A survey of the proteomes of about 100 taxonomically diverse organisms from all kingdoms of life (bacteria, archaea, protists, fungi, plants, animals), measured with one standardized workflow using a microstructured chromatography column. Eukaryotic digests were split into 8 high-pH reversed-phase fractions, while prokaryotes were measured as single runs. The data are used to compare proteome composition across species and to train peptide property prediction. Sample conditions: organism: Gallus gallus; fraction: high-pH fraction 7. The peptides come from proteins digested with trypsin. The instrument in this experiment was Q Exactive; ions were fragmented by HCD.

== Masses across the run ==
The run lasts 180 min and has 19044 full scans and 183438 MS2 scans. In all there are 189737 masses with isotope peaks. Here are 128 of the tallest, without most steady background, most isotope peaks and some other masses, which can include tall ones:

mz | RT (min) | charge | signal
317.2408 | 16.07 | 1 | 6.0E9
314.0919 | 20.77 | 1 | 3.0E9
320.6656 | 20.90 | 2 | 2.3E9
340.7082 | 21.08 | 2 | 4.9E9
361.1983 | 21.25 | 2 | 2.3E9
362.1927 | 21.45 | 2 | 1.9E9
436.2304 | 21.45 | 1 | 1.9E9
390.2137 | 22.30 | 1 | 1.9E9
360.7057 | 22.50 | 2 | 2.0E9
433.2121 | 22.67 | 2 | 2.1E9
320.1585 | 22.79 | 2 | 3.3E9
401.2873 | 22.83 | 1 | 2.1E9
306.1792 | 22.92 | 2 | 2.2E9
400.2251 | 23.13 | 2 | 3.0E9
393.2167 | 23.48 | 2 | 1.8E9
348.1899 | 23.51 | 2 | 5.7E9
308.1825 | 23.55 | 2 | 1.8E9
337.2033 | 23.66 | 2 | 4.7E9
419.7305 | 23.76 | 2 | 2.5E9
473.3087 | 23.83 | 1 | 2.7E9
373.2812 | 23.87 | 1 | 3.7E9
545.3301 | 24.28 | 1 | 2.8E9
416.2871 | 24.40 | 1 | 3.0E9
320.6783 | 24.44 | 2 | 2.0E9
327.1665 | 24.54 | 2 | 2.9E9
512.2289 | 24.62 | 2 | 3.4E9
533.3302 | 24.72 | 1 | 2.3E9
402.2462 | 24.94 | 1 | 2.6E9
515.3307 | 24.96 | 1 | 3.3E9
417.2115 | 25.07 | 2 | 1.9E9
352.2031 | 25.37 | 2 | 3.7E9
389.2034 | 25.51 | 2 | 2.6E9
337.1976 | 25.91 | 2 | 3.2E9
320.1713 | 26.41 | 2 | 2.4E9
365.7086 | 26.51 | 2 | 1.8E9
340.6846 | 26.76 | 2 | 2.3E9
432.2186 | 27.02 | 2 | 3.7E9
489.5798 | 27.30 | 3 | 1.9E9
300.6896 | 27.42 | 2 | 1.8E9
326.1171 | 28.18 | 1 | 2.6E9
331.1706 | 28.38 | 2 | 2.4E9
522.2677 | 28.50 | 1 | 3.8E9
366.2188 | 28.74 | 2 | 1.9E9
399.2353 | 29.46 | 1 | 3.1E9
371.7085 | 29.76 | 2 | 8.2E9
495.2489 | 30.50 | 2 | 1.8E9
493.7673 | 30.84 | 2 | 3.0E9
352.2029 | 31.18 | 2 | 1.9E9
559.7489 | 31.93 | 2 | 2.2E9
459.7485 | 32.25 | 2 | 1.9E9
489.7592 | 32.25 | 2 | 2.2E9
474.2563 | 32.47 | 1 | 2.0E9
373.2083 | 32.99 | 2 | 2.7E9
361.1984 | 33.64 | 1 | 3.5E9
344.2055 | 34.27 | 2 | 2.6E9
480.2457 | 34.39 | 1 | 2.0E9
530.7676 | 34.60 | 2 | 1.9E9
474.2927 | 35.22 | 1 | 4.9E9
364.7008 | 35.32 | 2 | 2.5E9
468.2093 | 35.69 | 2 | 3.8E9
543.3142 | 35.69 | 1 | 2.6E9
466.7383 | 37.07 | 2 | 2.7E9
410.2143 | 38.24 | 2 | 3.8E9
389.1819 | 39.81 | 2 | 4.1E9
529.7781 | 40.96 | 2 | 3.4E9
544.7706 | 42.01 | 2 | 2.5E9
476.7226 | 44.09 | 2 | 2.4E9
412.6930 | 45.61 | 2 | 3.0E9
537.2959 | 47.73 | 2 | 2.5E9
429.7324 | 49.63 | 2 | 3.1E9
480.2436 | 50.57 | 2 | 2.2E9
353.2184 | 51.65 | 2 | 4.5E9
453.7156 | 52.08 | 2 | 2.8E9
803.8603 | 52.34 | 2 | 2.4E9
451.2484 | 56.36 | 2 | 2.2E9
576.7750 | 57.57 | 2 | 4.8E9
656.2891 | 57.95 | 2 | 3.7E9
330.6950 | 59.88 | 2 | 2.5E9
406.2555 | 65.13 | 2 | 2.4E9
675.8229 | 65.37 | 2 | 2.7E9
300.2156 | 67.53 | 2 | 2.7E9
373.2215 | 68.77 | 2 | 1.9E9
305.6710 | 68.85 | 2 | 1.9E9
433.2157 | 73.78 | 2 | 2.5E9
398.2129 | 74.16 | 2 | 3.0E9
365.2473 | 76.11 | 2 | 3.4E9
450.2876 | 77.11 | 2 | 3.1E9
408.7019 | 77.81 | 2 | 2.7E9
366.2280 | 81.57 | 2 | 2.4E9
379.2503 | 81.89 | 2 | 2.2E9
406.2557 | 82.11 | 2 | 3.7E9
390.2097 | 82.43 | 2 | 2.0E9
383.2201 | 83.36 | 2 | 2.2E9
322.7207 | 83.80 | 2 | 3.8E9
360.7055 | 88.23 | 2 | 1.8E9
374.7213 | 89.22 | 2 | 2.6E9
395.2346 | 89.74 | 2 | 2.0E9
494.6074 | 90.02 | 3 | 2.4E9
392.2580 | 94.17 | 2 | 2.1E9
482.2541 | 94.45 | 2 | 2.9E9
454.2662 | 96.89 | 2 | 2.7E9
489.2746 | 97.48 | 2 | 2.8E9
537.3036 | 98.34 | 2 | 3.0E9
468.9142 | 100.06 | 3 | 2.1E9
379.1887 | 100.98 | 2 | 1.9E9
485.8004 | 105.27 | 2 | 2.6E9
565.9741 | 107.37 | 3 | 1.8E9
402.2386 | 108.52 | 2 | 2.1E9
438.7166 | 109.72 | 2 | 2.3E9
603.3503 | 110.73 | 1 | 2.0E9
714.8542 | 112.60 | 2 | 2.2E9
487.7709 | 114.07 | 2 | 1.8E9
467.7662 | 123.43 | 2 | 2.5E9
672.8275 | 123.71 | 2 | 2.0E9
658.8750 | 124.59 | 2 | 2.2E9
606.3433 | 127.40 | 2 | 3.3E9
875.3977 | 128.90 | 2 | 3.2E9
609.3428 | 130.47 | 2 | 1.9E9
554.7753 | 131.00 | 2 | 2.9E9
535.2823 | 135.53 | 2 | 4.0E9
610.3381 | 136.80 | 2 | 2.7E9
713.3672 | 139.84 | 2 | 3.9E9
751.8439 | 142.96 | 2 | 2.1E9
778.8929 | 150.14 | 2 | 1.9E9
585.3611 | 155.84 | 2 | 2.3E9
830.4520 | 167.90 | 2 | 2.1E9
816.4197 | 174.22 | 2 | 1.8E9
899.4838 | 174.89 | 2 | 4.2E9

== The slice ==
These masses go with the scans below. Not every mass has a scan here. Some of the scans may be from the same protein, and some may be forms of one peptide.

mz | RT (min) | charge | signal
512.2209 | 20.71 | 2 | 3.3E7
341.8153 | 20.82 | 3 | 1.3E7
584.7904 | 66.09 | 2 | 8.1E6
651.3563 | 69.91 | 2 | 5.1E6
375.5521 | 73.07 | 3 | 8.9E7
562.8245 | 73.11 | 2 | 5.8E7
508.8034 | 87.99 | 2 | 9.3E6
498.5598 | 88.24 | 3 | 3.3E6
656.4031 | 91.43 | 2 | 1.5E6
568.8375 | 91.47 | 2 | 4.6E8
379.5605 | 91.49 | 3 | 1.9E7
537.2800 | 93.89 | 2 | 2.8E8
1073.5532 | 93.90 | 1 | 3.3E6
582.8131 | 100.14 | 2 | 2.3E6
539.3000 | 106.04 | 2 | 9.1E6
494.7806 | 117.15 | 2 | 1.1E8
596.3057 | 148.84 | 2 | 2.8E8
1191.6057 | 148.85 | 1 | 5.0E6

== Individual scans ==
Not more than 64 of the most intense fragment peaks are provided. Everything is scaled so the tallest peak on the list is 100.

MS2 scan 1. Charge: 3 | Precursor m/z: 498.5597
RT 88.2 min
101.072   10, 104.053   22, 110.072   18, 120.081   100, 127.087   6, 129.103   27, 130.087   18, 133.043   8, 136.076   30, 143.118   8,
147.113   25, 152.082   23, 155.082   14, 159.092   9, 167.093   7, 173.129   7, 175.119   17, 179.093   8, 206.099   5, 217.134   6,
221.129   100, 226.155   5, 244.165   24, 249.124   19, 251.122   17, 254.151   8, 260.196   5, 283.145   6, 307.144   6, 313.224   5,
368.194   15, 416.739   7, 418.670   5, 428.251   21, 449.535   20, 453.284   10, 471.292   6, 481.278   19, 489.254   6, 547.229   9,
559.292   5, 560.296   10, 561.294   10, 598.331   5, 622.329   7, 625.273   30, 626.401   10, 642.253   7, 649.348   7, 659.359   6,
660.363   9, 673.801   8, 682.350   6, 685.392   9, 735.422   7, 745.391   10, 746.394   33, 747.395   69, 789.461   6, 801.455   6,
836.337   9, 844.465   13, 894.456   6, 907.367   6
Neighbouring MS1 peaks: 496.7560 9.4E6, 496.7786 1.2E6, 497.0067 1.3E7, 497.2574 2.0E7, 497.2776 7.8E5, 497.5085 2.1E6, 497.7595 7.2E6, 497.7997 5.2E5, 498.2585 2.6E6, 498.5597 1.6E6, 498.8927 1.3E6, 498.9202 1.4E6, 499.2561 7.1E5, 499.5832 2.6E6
Explained peaks:
imm(H): 110.072
imm(F): 120.081
y1-H2O: 129.103
y1-NH3: 130.087
imm(C(cam)): 133.043
imm(Y): 136.076
y1: 147.113
imm(W): 159.092
a2: 217.134
internal-PGV: 254.151
y2: 307.144
y6(2+): 418.670
y11(3+): 449.535
y8(2+): 547.229
y10(2+): 625.273
y5: 642.253
y11(2+): 673.801
y6: 836.337
y7: 907.367
Candidates, best first:
* FPGVWAH(cam)GDYC(cam)K | 70%

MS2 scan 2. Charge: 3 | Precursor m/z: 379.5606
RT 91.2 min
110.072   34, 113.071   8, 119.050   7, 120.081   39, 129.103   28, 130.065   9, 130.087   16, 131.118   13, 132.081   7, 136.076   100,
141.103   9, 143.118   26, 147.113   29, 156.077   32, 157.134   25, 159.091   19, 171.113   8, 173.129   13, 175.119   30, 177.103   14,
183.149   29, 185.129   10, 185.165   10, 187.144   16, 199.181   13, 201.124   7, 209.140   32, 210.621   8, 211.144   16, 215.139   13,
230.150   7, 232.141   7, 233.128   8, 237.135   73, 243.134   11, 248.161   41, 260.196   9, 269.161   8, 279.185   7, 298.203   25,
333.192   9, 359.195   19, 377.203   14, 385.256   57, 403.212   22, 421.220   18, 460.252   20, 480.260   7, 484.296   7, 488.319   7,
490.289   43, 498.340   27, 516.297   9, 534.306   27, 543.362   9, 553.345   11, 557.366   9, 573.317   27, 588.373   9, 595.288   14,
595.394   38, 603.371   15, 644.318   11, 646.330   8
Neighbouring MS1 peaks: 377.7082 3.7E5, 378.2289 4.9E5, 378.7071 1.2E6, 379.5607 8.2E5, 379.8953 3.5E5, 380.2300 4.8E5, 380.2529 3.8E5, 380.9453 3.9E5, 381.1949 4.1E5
Explained peaks:
imm(H): 110.072
y1-H2O: 129.103
y1-NH3: 130.087
y1: 147.113
a2: 209.140
y2-H2O: 230.150
b2: 237.135
y2: 248.161
y3-H2O: 359.195
y3: 377.203
b4-H2O: 403.212
b4: 421.220
y4: 490.289
b5-H2O: 516.297
b5: 534.306
y5: 603.371
Candidates, best first:
* HVPSLILETK | 99%

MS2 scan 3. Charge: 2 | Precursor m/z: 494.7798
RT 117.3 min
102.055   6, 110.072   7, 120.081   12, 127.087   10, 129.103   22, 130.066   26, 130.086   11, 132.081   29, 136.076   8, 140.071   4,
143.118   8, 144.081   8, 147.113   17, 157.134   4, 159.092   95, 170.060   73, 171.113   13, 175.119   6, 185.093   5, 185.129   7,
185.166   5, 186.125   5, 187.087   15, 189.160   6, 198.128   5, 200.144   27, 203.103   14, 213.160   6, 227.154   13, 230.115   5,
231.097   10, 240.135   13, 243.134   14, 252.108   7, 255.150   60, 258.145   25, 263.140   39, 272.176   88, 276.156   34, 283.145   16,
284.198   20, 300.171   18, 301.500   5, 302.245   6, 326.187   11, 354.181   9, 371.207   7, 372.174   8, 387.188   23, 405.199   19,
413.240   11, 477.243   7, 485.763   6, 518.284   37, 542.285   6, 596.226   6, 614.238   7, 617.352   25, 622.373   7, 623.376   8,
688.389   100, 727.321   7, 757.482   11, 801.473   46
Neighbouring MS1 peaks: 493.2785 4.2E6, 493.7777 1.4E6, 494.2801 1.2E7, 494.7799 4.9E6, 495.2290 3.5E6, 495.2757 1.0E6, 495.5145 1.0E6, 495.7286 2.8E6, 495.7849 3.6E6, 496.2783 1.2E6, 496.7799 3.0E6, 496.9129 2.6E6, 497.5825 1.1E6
Explained peaks:
imm(E): 102.055
y1-H2O: 129.103
y1-NH3: 130.086
internal-AV-CO: 143.118
y1: 147.113
internal-LA-CO: 157.134
imm(W): 159.092
internal-AV: 171.113
internal-LA: 185.129
internal-VL-CO: 185.166
internal-VL: 213.160
internal-LE: 243.134
y2-H2O: 258.145
a2: 272.176
y2: 276.156
internal-LAV: 284.198
b2: 300.171
b3: 371.207
y3-H2O: 387.188
y3: 405.199
internal-AVLE: 413.240
prec-NH3(2+): 485.763
y4: 518.284
y5: 617.352
y6: 688.389
y7: 801.473
Candidates, best first:
* WLAVLEEK with an M+1 precursor | 99%

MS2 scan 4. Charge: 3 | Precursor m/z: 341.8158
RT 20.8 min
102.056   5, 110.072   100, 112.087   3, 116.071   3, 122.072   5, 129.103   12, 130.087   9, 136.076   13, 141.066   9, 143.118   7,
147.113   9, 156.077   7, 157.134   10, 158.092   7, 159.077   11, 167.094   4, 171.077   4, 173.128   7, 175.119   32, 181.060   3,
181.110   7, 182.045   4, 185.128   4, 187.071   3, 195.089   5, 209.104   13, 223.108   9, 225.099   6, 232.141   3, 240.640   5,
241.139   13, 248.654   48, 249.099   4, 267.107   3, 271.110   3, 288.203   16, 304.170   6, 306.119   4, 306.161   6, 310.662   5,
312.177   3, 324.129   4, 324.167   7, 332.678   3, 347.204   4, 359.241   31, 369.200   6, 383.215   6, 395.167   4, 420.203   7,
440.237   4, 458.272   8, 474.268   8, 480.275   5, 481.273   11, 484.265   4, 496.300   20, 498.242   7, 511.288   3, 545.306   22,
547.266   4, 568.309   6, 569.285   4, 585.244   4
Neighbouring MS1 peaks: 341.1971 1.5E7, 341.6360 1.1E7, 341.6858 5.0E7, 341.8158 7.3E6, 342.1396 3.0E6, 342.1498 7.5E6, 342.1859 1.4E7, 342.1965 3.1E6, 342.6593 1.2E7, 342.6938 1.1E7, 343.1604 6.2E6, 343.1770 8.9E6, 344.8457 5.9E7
Explained peaks:
imm(E): 102.056
imm(H): 110.072
imm(R-NH3): 112.087
imm(Y): 136.076
y1-NH3: 158.092
y1: 175.119
a2: 223.108
y3: 347.204
y4: 484.265
Candidates, best first:
* SYC(cam)EHTAR | 85%

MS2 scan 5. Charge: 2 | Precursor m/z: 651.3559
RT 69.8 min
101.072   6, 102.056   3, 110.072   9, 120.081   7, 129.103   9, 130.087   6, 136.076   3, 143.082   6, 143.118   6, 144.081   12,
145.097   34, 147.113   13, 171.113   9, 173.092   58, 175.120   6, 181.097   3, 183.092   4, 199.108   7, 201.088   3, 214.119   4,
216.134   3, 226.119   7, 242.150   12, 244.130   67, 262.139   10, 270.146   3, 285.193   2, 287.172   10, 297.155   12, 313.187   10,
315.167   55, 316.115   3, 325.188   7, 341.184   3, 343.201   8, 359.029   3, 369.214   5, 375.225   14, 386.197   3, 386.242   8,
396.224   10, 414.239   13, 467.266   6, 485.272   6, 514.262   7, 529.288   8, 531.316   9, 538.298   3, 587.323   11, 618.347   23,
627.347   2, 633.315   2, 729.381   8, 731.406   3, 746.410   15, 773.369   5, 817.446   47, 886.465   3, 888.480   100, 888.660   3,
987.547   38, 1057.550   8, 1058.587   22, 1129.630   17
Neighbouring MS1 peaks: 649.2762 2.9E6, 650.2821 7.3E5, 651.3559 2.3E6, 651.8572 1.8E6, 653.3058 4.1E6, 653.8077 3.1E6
Explained peaks:
imm(Q): 101.072
y1-H2O: 129.103
y1-NH3: 130.087
internal-AA: 143.082
internal-AV-CO: 143.118
a2: 145.097
y1: 147.113
internal-AV: 171.113
b2: 173.092
internal-AAA: 214.119
a3: 216.134
b3-H2O: 226.119
internal-AAV: 242.150
b3: 244.130
y2: 262.139
a4: 287.172
b4-H2O: 297.155
internal-AAAV: 313.187
b4: 315.167
y3: 375.225
a5: 386.242
b5-H2O: 396.224
b5: 414.239
b6-H2O: 467.266
b6: 485.272
y5: 531.316
b7-H2O: 538.298
y6: 618.347
y7-NH3: 729.381
y7: 746.410
y8: 817.446
y9: 888.480
y10: 987.547
y11: 1058.587
y12: 1129.630
Candidates, best first:
* TAAAVAAQSGVLDK | 99%

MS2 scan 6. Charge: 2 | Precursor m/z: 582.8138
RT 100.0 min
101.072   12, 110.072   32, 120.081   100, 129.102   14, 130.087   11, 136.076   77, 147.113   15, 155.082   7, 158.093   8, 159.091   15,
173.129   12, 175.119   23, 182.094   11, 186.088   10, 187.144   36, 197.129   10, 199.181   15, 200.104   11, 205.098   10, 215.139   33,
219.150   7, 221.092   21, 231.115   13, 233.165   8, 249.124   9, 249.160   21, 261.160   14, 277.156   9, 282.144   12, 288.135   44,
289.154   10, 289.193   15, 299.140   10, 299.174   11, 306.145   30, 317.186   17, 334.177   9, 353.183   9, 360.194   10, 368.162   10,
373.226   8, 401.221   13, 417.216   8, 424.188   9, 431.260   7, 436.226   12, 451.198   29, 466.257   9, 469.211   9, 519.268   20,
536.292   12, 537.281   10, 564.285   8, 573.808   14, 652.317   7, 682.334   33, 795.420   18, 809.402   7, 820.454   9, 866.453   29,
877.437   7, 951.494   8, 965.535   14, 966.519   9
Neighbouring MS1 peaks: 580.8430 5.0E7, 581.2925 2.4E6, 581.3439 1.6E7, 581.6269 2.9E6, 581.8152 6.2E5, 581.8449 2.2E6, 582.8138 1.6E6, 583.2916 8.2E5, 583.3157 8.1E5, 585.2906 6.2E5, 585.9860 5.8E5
Explained peaks:
a1: 101.072
imm(Y): 136.076
y1-NH3: 158.093
y1: 175.119
b2-H2O: 182.094
b2: 200.104
b3-NH3: 282.144
b3: 299.174
internal-YAA: 306.145
b4-NH3: 353.183
b5-NH3: 466.257
y5: 519.268
prec-H2O(2+): 573.808
y6: 682.334
y7: 795.420
y8: 866.453
y9: 965.535
Candidates, best first:
* QAVALYAAAMR | 99%

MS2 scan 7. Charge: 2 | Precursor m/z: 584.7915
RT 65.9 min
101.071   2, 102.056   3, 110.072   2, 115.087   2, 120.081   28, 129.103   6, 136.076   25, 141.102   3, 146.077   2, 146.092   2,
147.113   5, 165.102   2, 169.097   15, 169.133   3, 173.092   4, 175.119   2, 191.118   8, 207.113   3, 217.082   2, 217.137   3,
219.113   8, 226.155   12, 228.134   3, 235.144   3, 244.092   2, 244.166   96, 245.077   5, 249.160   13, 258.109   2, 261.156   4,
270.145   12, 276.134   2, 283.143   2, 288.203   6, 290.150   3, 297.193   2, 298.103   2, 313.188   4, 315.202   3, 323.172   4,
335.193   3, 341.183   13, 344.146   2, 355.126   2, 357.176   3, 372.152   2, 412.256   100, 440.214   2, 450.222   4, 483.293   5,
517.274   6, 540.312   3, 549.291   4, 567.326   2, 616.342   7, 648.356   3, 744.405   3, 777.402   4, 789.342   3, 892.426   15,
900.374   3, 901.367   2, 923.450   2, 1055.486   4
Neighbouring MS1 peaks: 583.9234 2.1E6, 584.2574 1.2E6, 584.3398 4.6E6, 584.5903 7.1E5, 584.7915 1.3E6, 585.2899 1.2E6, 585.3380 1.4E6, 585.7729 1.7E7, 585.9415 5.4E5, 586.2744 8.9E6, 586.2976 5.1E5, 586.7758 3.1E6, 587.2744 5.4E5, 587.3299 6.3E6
Explained peaks:
imm(E): 102.056
y1-H2O: 129.103
imm(Y): 136.076
y1: 147.113
a2: 249.160
y3: 335.193
y4: 450.222
y5: 549.291
y6: 648.356
y7: 777.402
y8: 892.426
y9: 1055.486
Candidates, best first:
* LYDEVVDTSK | 99%

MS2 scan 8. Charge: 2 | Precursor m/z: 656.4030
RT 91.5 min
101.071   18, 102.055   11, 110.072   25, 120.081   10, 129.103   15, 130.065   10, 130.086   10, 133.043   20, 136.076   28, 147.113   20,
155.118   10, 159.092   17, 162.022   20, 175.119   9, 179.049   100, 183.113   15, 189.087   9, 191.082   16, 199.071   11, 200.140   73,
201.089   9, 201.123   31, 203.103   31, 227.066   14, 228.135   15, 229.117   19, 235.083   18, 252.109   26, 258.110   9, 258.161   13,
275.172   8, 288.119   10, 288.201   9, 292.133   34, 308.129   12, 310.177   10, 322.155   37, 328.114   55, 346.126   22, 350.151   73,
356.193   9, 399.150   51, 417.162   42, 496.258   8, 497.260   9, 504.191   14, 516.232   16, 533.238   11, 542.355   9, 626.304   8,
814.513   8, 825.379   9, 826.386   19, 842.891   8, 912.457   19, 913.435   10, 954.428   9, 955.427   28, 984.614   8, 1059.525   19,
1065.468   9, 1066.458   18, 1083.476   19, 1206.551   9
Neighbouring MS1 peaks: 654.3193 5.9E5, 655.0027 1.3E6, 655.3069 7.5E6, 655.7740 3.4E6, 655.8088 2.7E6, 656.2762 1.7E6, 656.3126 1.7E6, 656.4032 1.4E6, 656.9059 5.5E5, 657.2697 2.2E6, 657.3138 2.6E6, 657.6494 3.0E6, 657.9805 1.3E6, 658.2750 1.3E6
Explained peaks:
imm(Q): 101.071
imm(E): 102.055
y1-H2O: 129.103
y1-NH3: 130.086
y1: 147.113
a2: 201.123
b2: 229.117
y3: 275.172
b3-H2O: 310.177
y10(2+): 542.355
y7: 814.513
y9: 984.614
Candidates, best first:
* VEVAVK(cam)QIIAGK | 35%

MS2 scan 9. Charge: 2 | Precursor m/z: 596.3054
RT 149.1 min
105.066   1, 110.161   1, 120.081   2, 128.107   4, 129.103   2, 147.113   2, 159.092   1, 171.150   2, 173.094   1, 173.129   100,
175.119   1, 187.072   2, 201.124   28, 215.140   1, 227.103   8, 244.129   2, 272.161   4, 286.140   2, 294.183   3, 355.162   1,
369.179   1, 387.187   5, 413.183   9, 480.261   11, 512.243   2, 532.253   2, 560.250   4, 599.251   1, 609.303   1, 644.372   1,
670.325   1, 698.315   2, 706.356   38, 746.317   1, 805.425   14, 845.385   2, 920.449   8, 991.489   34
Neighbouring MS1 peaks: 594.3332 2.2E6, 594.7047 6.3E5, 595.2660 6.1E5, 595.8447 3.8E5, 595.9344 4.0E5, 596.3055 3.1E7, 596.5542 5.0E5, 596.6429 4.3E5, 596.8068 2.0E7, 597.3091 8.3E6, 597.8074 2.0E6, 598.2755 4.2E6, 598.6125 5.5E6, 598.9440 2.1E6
Explained peaks:
imm(F): 120.081
y1-H2O: 129.103
y1: 147.113
imm(W): 159.092
a2: 173.129
internal-AD: 187.072
b2: 201.124
internal-PE: 227.103
b3: 272.161
internal-ADV: 286.140
y2: 294.183
b4-H2O: 369.179
b4: 387.187
internal-PEW: 413.183
y3: 480.261
internal-PEWF: 560.250
y4: 609.303
y5: 706.356
y6: 805.425
y7: 920.449
y8: 991.489
Candidates, best first:
* SIADVPEWFK | 99%

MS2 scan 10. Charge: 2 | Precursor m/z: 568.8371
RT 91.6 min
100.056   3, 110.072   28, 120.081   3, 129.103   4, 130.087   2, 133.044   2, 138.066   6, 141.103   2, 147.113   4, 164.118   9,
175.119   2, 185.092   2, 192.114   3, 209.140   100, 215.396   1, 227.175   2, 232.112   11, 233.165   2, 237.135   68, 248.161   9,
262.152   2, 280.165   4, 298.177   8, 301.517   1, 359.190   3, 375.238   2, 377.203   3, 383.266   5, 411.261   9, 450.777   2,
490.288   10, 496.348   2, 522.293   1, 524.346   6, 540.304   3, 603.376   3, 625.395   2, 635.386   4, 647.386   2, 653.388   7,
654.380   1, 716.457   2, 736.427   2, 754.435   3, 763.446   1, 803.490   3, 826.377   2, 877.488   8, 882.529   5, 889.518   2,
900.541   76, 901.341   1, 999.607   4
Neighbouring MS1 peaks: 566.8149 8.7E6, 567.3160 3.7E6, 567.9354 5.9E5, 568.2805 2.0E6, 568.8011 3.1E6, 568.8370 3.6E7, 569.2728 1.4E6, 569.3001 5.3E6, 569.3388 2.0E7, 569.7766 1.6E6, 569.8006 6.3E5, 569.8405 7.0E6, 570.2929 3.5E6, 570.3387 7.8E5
Same neutral mass as scan 2, at another charge and at about the same time. Shared peaks include that scan's b2, y1, y2, y3, y4 and y5.
Explained peaks:
imm(H): 110.072
y1-H2O: 129.103
y1-NH3: 130.087
y1: 147.113
internal-PS: 185.092
a2: 209.140
internal-LI: 227.175
b2: 237.135
y2: 248.161
internal-PSL-H2O: 280.165
internal-PSL: 298.177
y3-H2O: 359.190
y3: 377.203
internal-PSLI: 411.261
y8(2+): 450.777
y4: 490.288
internal-PSLIL: 524.346
y5: 603.376
b6: 647.386
internal-PSLILE: 653.388
y6: 716.457
y7: 803.490
y8-H2O: 882.529
b8: 889.518
y8: 900.541
y9: 999.607
Candidates, best first:
* HVPSLILETK | 99%

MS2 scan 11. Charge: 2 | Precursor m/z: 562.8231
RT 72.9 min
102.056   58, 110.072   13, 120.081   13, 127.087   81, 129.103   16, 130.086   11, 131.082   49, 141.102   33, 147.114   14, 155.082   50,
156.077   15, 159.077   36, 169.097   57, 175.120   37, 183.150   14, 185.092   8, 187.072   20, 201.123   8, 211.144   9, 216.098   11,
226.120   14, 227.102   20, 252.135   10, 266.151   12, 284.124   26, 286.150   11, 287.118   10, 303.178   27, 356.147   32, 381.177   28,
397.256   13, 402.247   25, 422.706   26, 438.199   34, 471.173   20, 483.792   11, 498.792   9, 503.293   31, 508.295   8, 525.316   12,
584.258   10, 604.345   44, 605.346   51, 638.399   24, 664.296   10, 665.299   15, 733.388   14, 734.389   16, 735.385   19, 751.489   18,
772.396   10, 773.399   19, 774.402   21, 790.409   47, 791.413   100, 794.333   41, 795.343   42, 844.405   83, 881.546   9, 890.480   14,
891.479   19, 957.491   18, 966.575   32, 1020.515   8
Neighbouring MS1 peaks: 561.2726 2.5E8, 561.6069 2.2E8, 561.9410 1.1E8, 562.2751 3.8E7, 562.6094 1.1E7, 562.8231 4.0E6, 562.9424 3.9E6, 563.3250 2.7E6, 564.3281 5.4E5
Explained peaks:
imm(H): 110.072
y1-H2O: 129.103
y1-NH3: 130.086
a2: 131.082
y1: 147.114
b2: 159.077
b3: 216.098
y3: 397.256
y9(2+): 483.792
y4: 525.316
y5: 638.399
y6: 751.489
y9: 966.575
Candidates, best first:
* SAGGTLIQHLK | 95%

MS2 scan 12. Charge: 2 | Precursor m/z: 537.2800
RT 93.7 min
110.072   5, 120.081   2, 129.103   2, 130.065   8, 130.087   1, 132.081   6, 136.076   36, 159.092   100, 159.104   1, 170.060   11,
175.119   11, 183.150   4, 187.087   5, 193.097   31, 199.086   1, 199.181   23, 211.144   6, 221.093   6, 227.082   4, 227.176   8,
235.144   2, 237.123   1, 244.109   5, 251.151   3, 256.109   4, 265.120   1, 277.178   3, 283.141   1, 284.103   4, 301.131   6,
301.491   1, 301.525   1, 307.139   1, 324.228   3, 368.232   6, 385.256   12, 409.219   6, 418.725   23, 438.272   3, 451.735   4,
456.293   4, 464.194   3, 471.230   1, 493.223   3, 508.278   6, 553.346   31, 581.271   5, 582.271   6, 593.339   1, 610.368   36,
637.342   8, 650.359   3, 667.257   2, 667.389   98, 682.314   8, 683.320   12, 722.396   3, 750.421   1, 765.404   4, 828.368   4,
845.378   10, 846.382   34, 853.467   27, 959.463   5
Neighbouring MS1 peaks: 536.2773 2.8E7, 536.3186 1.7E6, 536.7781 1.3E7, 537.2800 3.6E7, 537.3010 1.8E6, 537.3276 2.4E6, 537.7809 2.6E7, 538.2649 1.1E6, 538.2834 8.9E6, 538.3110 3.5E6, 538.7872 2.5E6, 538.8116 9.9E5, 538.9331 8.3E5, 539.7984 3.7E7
Explained peaks:
imm(Y): 136.076
imm(W): 159.092
y1: 175.119
internal-PI-CO: 183.150
a2: 193.097
internal-PI: 211.144
b2: 221.093
internal-WG: 244.109
y5(2+): 277.178
internal-GGPA: 283.141
internal-WGG: 301.131
y3-NH3: 368.232
y3: 385.256
y8-NH3(2+): 418.725
y4: 456.293
b4: 464.194
y5: 553.346
y6-NH3: 593.339
y6: 610.368
y7-NH3: 650.359
y7: 667.389
y8: 853.467
Candidates, best first:
* GYWGGPAPIR | 99%

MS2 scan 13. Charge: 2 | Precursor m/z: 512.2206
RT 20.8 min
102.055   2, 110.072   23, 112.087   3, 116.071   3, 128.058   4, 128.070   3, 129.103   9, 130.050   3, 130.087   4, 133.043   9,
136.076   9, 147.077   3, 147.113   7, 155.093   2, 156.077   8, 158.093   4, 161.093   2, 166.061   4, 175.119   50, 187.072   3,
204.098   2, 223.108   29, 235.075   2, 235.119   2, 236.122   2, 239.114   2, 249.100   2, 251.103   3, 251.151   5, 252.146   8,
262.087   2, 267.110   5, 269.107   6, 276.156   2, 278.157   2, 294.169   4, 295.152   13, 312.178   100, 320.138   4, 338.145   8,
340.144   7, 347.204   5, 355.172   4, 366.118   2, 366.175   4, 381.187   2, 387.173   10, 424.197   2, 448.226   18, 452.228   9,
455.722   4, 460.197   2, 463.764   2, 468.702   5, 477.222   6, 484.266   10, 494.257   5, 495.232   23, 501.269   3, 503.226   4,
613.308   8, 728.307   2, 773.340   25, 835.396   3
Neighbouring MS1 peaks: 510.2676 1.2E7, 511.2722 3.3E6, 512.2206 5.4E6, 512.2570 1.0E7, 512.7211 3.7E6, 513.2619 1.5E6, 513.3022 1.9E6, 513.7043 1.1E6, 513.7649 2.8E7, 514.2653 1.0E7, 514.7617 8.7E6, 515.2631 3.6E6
The same neutral mass as scan 4, in a different charge state and at about the same time. Recurring here: that scan's y1, y3 and y4.
Explained peaks:
imm(E): 102.055
imm(H): 110.072
imm(R-NH3): 112.087
imm(C(cam)): 133.043
imm(Y): 136.076
y1-NH3: 158.093
y1: 175.119
a2: 223.108
b2: 251.103
y3: 347.204
y6(2+): 387.173
y7-NH3(2+): 460.197
y7(2+): 468.702
y4: 484.266
y5: 613.308
y6: 773.340
Candidates, best first:
* SYC(cam)EHTAR | 99%

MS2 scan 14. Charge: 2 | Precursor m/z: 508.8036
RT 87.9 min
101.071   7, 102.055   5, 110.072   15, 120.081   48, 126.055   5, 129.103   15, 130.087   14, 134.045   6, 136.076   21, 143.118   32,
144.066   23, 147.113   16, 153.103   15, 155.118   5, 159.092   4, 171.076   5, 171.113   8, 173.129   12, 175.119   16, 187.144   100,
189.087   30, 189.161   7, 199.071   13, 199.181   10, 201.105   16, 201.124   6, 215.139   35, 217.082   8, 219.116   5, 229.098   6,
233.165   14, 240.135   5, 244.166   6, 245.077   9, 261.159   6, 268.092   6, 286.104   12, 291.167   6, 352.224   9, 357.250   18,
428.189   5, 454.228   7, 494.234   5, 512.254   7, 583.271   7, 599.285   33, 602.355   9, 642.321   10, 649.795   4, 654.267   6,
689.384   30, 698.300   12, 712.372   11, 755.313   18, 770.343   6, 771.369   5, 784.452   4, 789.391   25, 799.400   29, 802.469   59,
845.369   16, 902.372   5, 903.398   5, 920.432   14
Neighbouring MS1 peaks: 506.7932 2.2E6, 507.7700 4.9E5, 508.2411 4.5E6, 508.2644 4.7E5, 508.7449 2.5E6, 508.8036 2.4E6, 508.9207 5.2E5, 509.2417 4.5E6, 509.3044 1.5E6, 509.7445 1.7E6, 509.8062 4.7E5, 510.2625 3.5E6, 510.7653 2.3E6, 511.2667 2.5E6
Explained peaks:
y1-H2O: 129.103
y1-NH3: 130.087
y1: 147.113
a2: 187.144
b2: 215.139
y3: 357.250
y6: 602.355
y7: 689.384
y8-H2O: 784.452
y8: 802.469
Candidates, best first:
* TILSTGSPLK | 75%
* TLLSTGSPLK | 25%
The I/L forms fit the peaks equally well.

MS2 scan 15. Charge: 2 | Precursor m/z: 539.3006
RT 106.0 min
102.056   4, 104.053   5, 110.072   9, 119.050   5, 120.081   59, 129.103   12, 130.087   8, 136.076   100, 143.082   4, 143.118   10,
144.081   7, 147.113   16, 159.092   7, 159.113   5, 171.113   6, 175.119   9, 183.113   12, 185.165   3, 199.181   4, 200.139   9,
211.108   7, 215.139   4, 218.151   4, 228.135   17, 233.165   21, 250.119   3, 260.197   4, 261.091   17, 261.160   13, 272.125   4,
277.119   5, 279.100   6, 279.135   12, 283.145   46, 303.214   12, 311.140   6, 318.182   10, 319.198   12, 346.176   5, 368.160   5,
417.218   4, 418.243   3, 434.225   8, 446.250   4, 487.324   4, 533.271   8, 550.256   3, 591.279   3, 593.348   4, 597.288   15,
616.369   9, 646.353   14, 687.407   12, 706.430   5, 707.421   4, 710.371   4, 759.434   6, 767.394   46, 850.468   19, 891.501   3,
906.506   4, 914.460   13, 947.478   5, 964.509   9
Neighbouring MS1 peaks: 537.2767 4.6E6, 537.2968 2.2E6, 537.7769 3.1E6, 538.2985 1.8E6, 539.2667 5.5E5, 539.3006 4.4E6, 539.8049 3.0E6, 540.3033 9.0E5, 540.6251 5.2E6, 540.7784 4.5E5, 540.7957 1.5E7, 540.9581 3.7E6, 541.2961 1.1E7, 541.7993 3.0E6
Explained peaks:
imm(E): 102.056
y1-H2O: 129.103
y1-NH3: 130.087
imm(Y): 136.076
y1: 147.113
a2: 200.139
b2-NH3: 211.108
b2: 228.135
y2: 260.197
y4: 487.324
b5: 591.279
y5: 616.369
y6: 687.407
y7: 850.468
b8-NH3: 914.460
y8-NH3: 947.478
y8: 964.509
Candidates, best first:
* LNYAENLLK | 99%

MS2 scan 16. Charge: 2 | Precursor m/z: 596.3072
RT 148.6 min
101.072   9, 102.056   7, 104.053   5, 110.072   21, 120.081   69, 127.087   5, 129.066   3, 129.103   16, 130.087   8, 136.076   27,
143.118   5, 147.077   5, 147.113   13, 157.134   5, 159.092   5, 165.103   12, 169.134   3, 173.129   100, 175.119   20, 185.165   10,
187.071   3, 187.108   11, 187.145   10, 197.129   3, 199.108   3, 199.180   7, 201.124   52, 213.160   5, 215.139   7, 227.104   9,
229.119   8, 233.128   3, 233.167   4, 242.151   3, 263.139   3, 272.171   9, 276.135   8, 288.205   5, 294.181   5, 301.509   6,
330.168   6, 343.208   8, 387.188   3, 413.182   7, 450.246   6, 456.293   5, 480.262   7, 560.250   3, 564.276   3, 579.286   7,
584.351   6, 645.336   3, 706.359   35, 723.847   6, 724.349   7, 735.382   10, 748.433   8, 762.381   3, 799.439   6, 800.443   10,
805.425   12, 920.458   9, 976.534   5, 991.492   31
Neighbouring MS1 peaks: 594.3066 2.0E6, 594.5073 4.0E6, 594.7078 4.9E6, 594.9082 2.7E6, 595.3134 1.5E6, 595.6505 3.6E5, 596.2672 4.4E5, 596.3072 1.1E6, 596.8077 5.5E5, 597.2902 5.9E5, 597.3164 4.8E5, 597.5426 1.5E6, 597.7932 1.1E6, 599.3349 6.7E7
The same precursor as scan 9. Shared peaks include that scan's b4, y1, y2, y3, y5, y6, y7 and y8.
Explained peaks:
imm(E): 102.056
imm(F): 120.081
y1-H2O: 129.103
y1-NH3: 130.087
y1: 147.113
imm(W): 159.092
internal-VP-CO: 169.134
a2: 173.129
internal-AD: 187.071
internal-VP: 197.129
internal-PE-CO: 199.108
b2: 201.124
internal-PE: 227.104
y2: 294.181
b4: 387.188
internal-PEW: 413.182
y3: 480.262
internal-PEWF: 560.250
y5: 706.359
y6: 805.425
y7: 920.458
y8: 991.492
Candidates, best first:
* SIADVPEWFK | 99%
Likely co-fragmented peptide: DLDQASLAAVSQQLAPR [z=3] - y1 175.119, b2 229.119, y2 272.171, y3 343.208, y4 456.293, y5 584.351, y7 799.439

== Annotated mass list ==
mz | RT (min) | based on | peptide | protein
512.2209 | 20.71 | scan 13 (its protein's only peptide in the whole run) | SYC(cam)EHTAR | TAF8 (rests on one peptide)
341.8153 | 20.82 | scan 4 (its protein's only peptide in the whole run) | SYC(cam)EHTAR | TAF8 (rests on one peptide)
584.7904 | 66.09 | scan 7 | LYDEVVDTSK | AACS
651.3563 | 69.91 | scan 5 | TAAAVAAQSGVLDK | SQOR
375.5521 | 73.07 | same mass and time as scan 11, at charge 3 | SAGGTLIQHLK | AACS
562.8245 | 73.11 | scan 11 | SAGGTLIQHLK | AACS
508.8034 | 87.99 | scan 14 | TILSTGSPLK (I or L uncertain) | AACS
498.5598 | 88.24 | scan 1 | FPGVWAH(cam)GDYC(cam)K (uncertain) | AACS, if the peptide is right
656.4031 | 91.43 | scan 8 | VEVAVK(cam)QIIAGK (only a guess) | AACS, if the peptide is right
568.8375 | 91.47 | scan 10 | HVPSLILETK | AACS
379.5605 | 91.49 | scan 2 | HVPSLILETK | AACS
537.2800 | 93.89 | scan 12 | GYWGGPAPIR | SQOR
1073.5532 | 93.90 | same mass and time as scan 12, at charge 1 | GYWGGPAPIR | SQOR
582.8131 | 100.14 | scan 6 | QAVALYAAAMR | AACS
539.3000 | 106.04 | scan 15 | LNYAENLLK | AACS
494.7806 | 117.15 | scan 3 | WLAVLEEK with an M+1 precursor | AACS
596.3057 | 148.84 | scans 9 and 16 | SIADVPEWFK | AACS
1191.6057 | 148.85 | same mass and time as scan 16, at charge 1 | SIADVPEWFK | AACS

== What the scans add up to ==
- Scans 2, 3, 6, 7, 9, 10, 11, 14, 15 and 16: 8 peptides of Acetoacetyl-CoA synthetase (AACS, Q5ZLG0). These scans cover residues 71-90, 94-102, 131-141, 298-308, 379-386, 401-410 and 610-619 of its 667 residues. Scans 1 and 8 may belong here too.
- Scans 5 and 12: 2 peptides of Sulfide:quinone oxidoreductase, mitochondrial (SQOR, A0A8V0YSC1). These scans cover residues 350-363 and 438-447 of its 455 residues.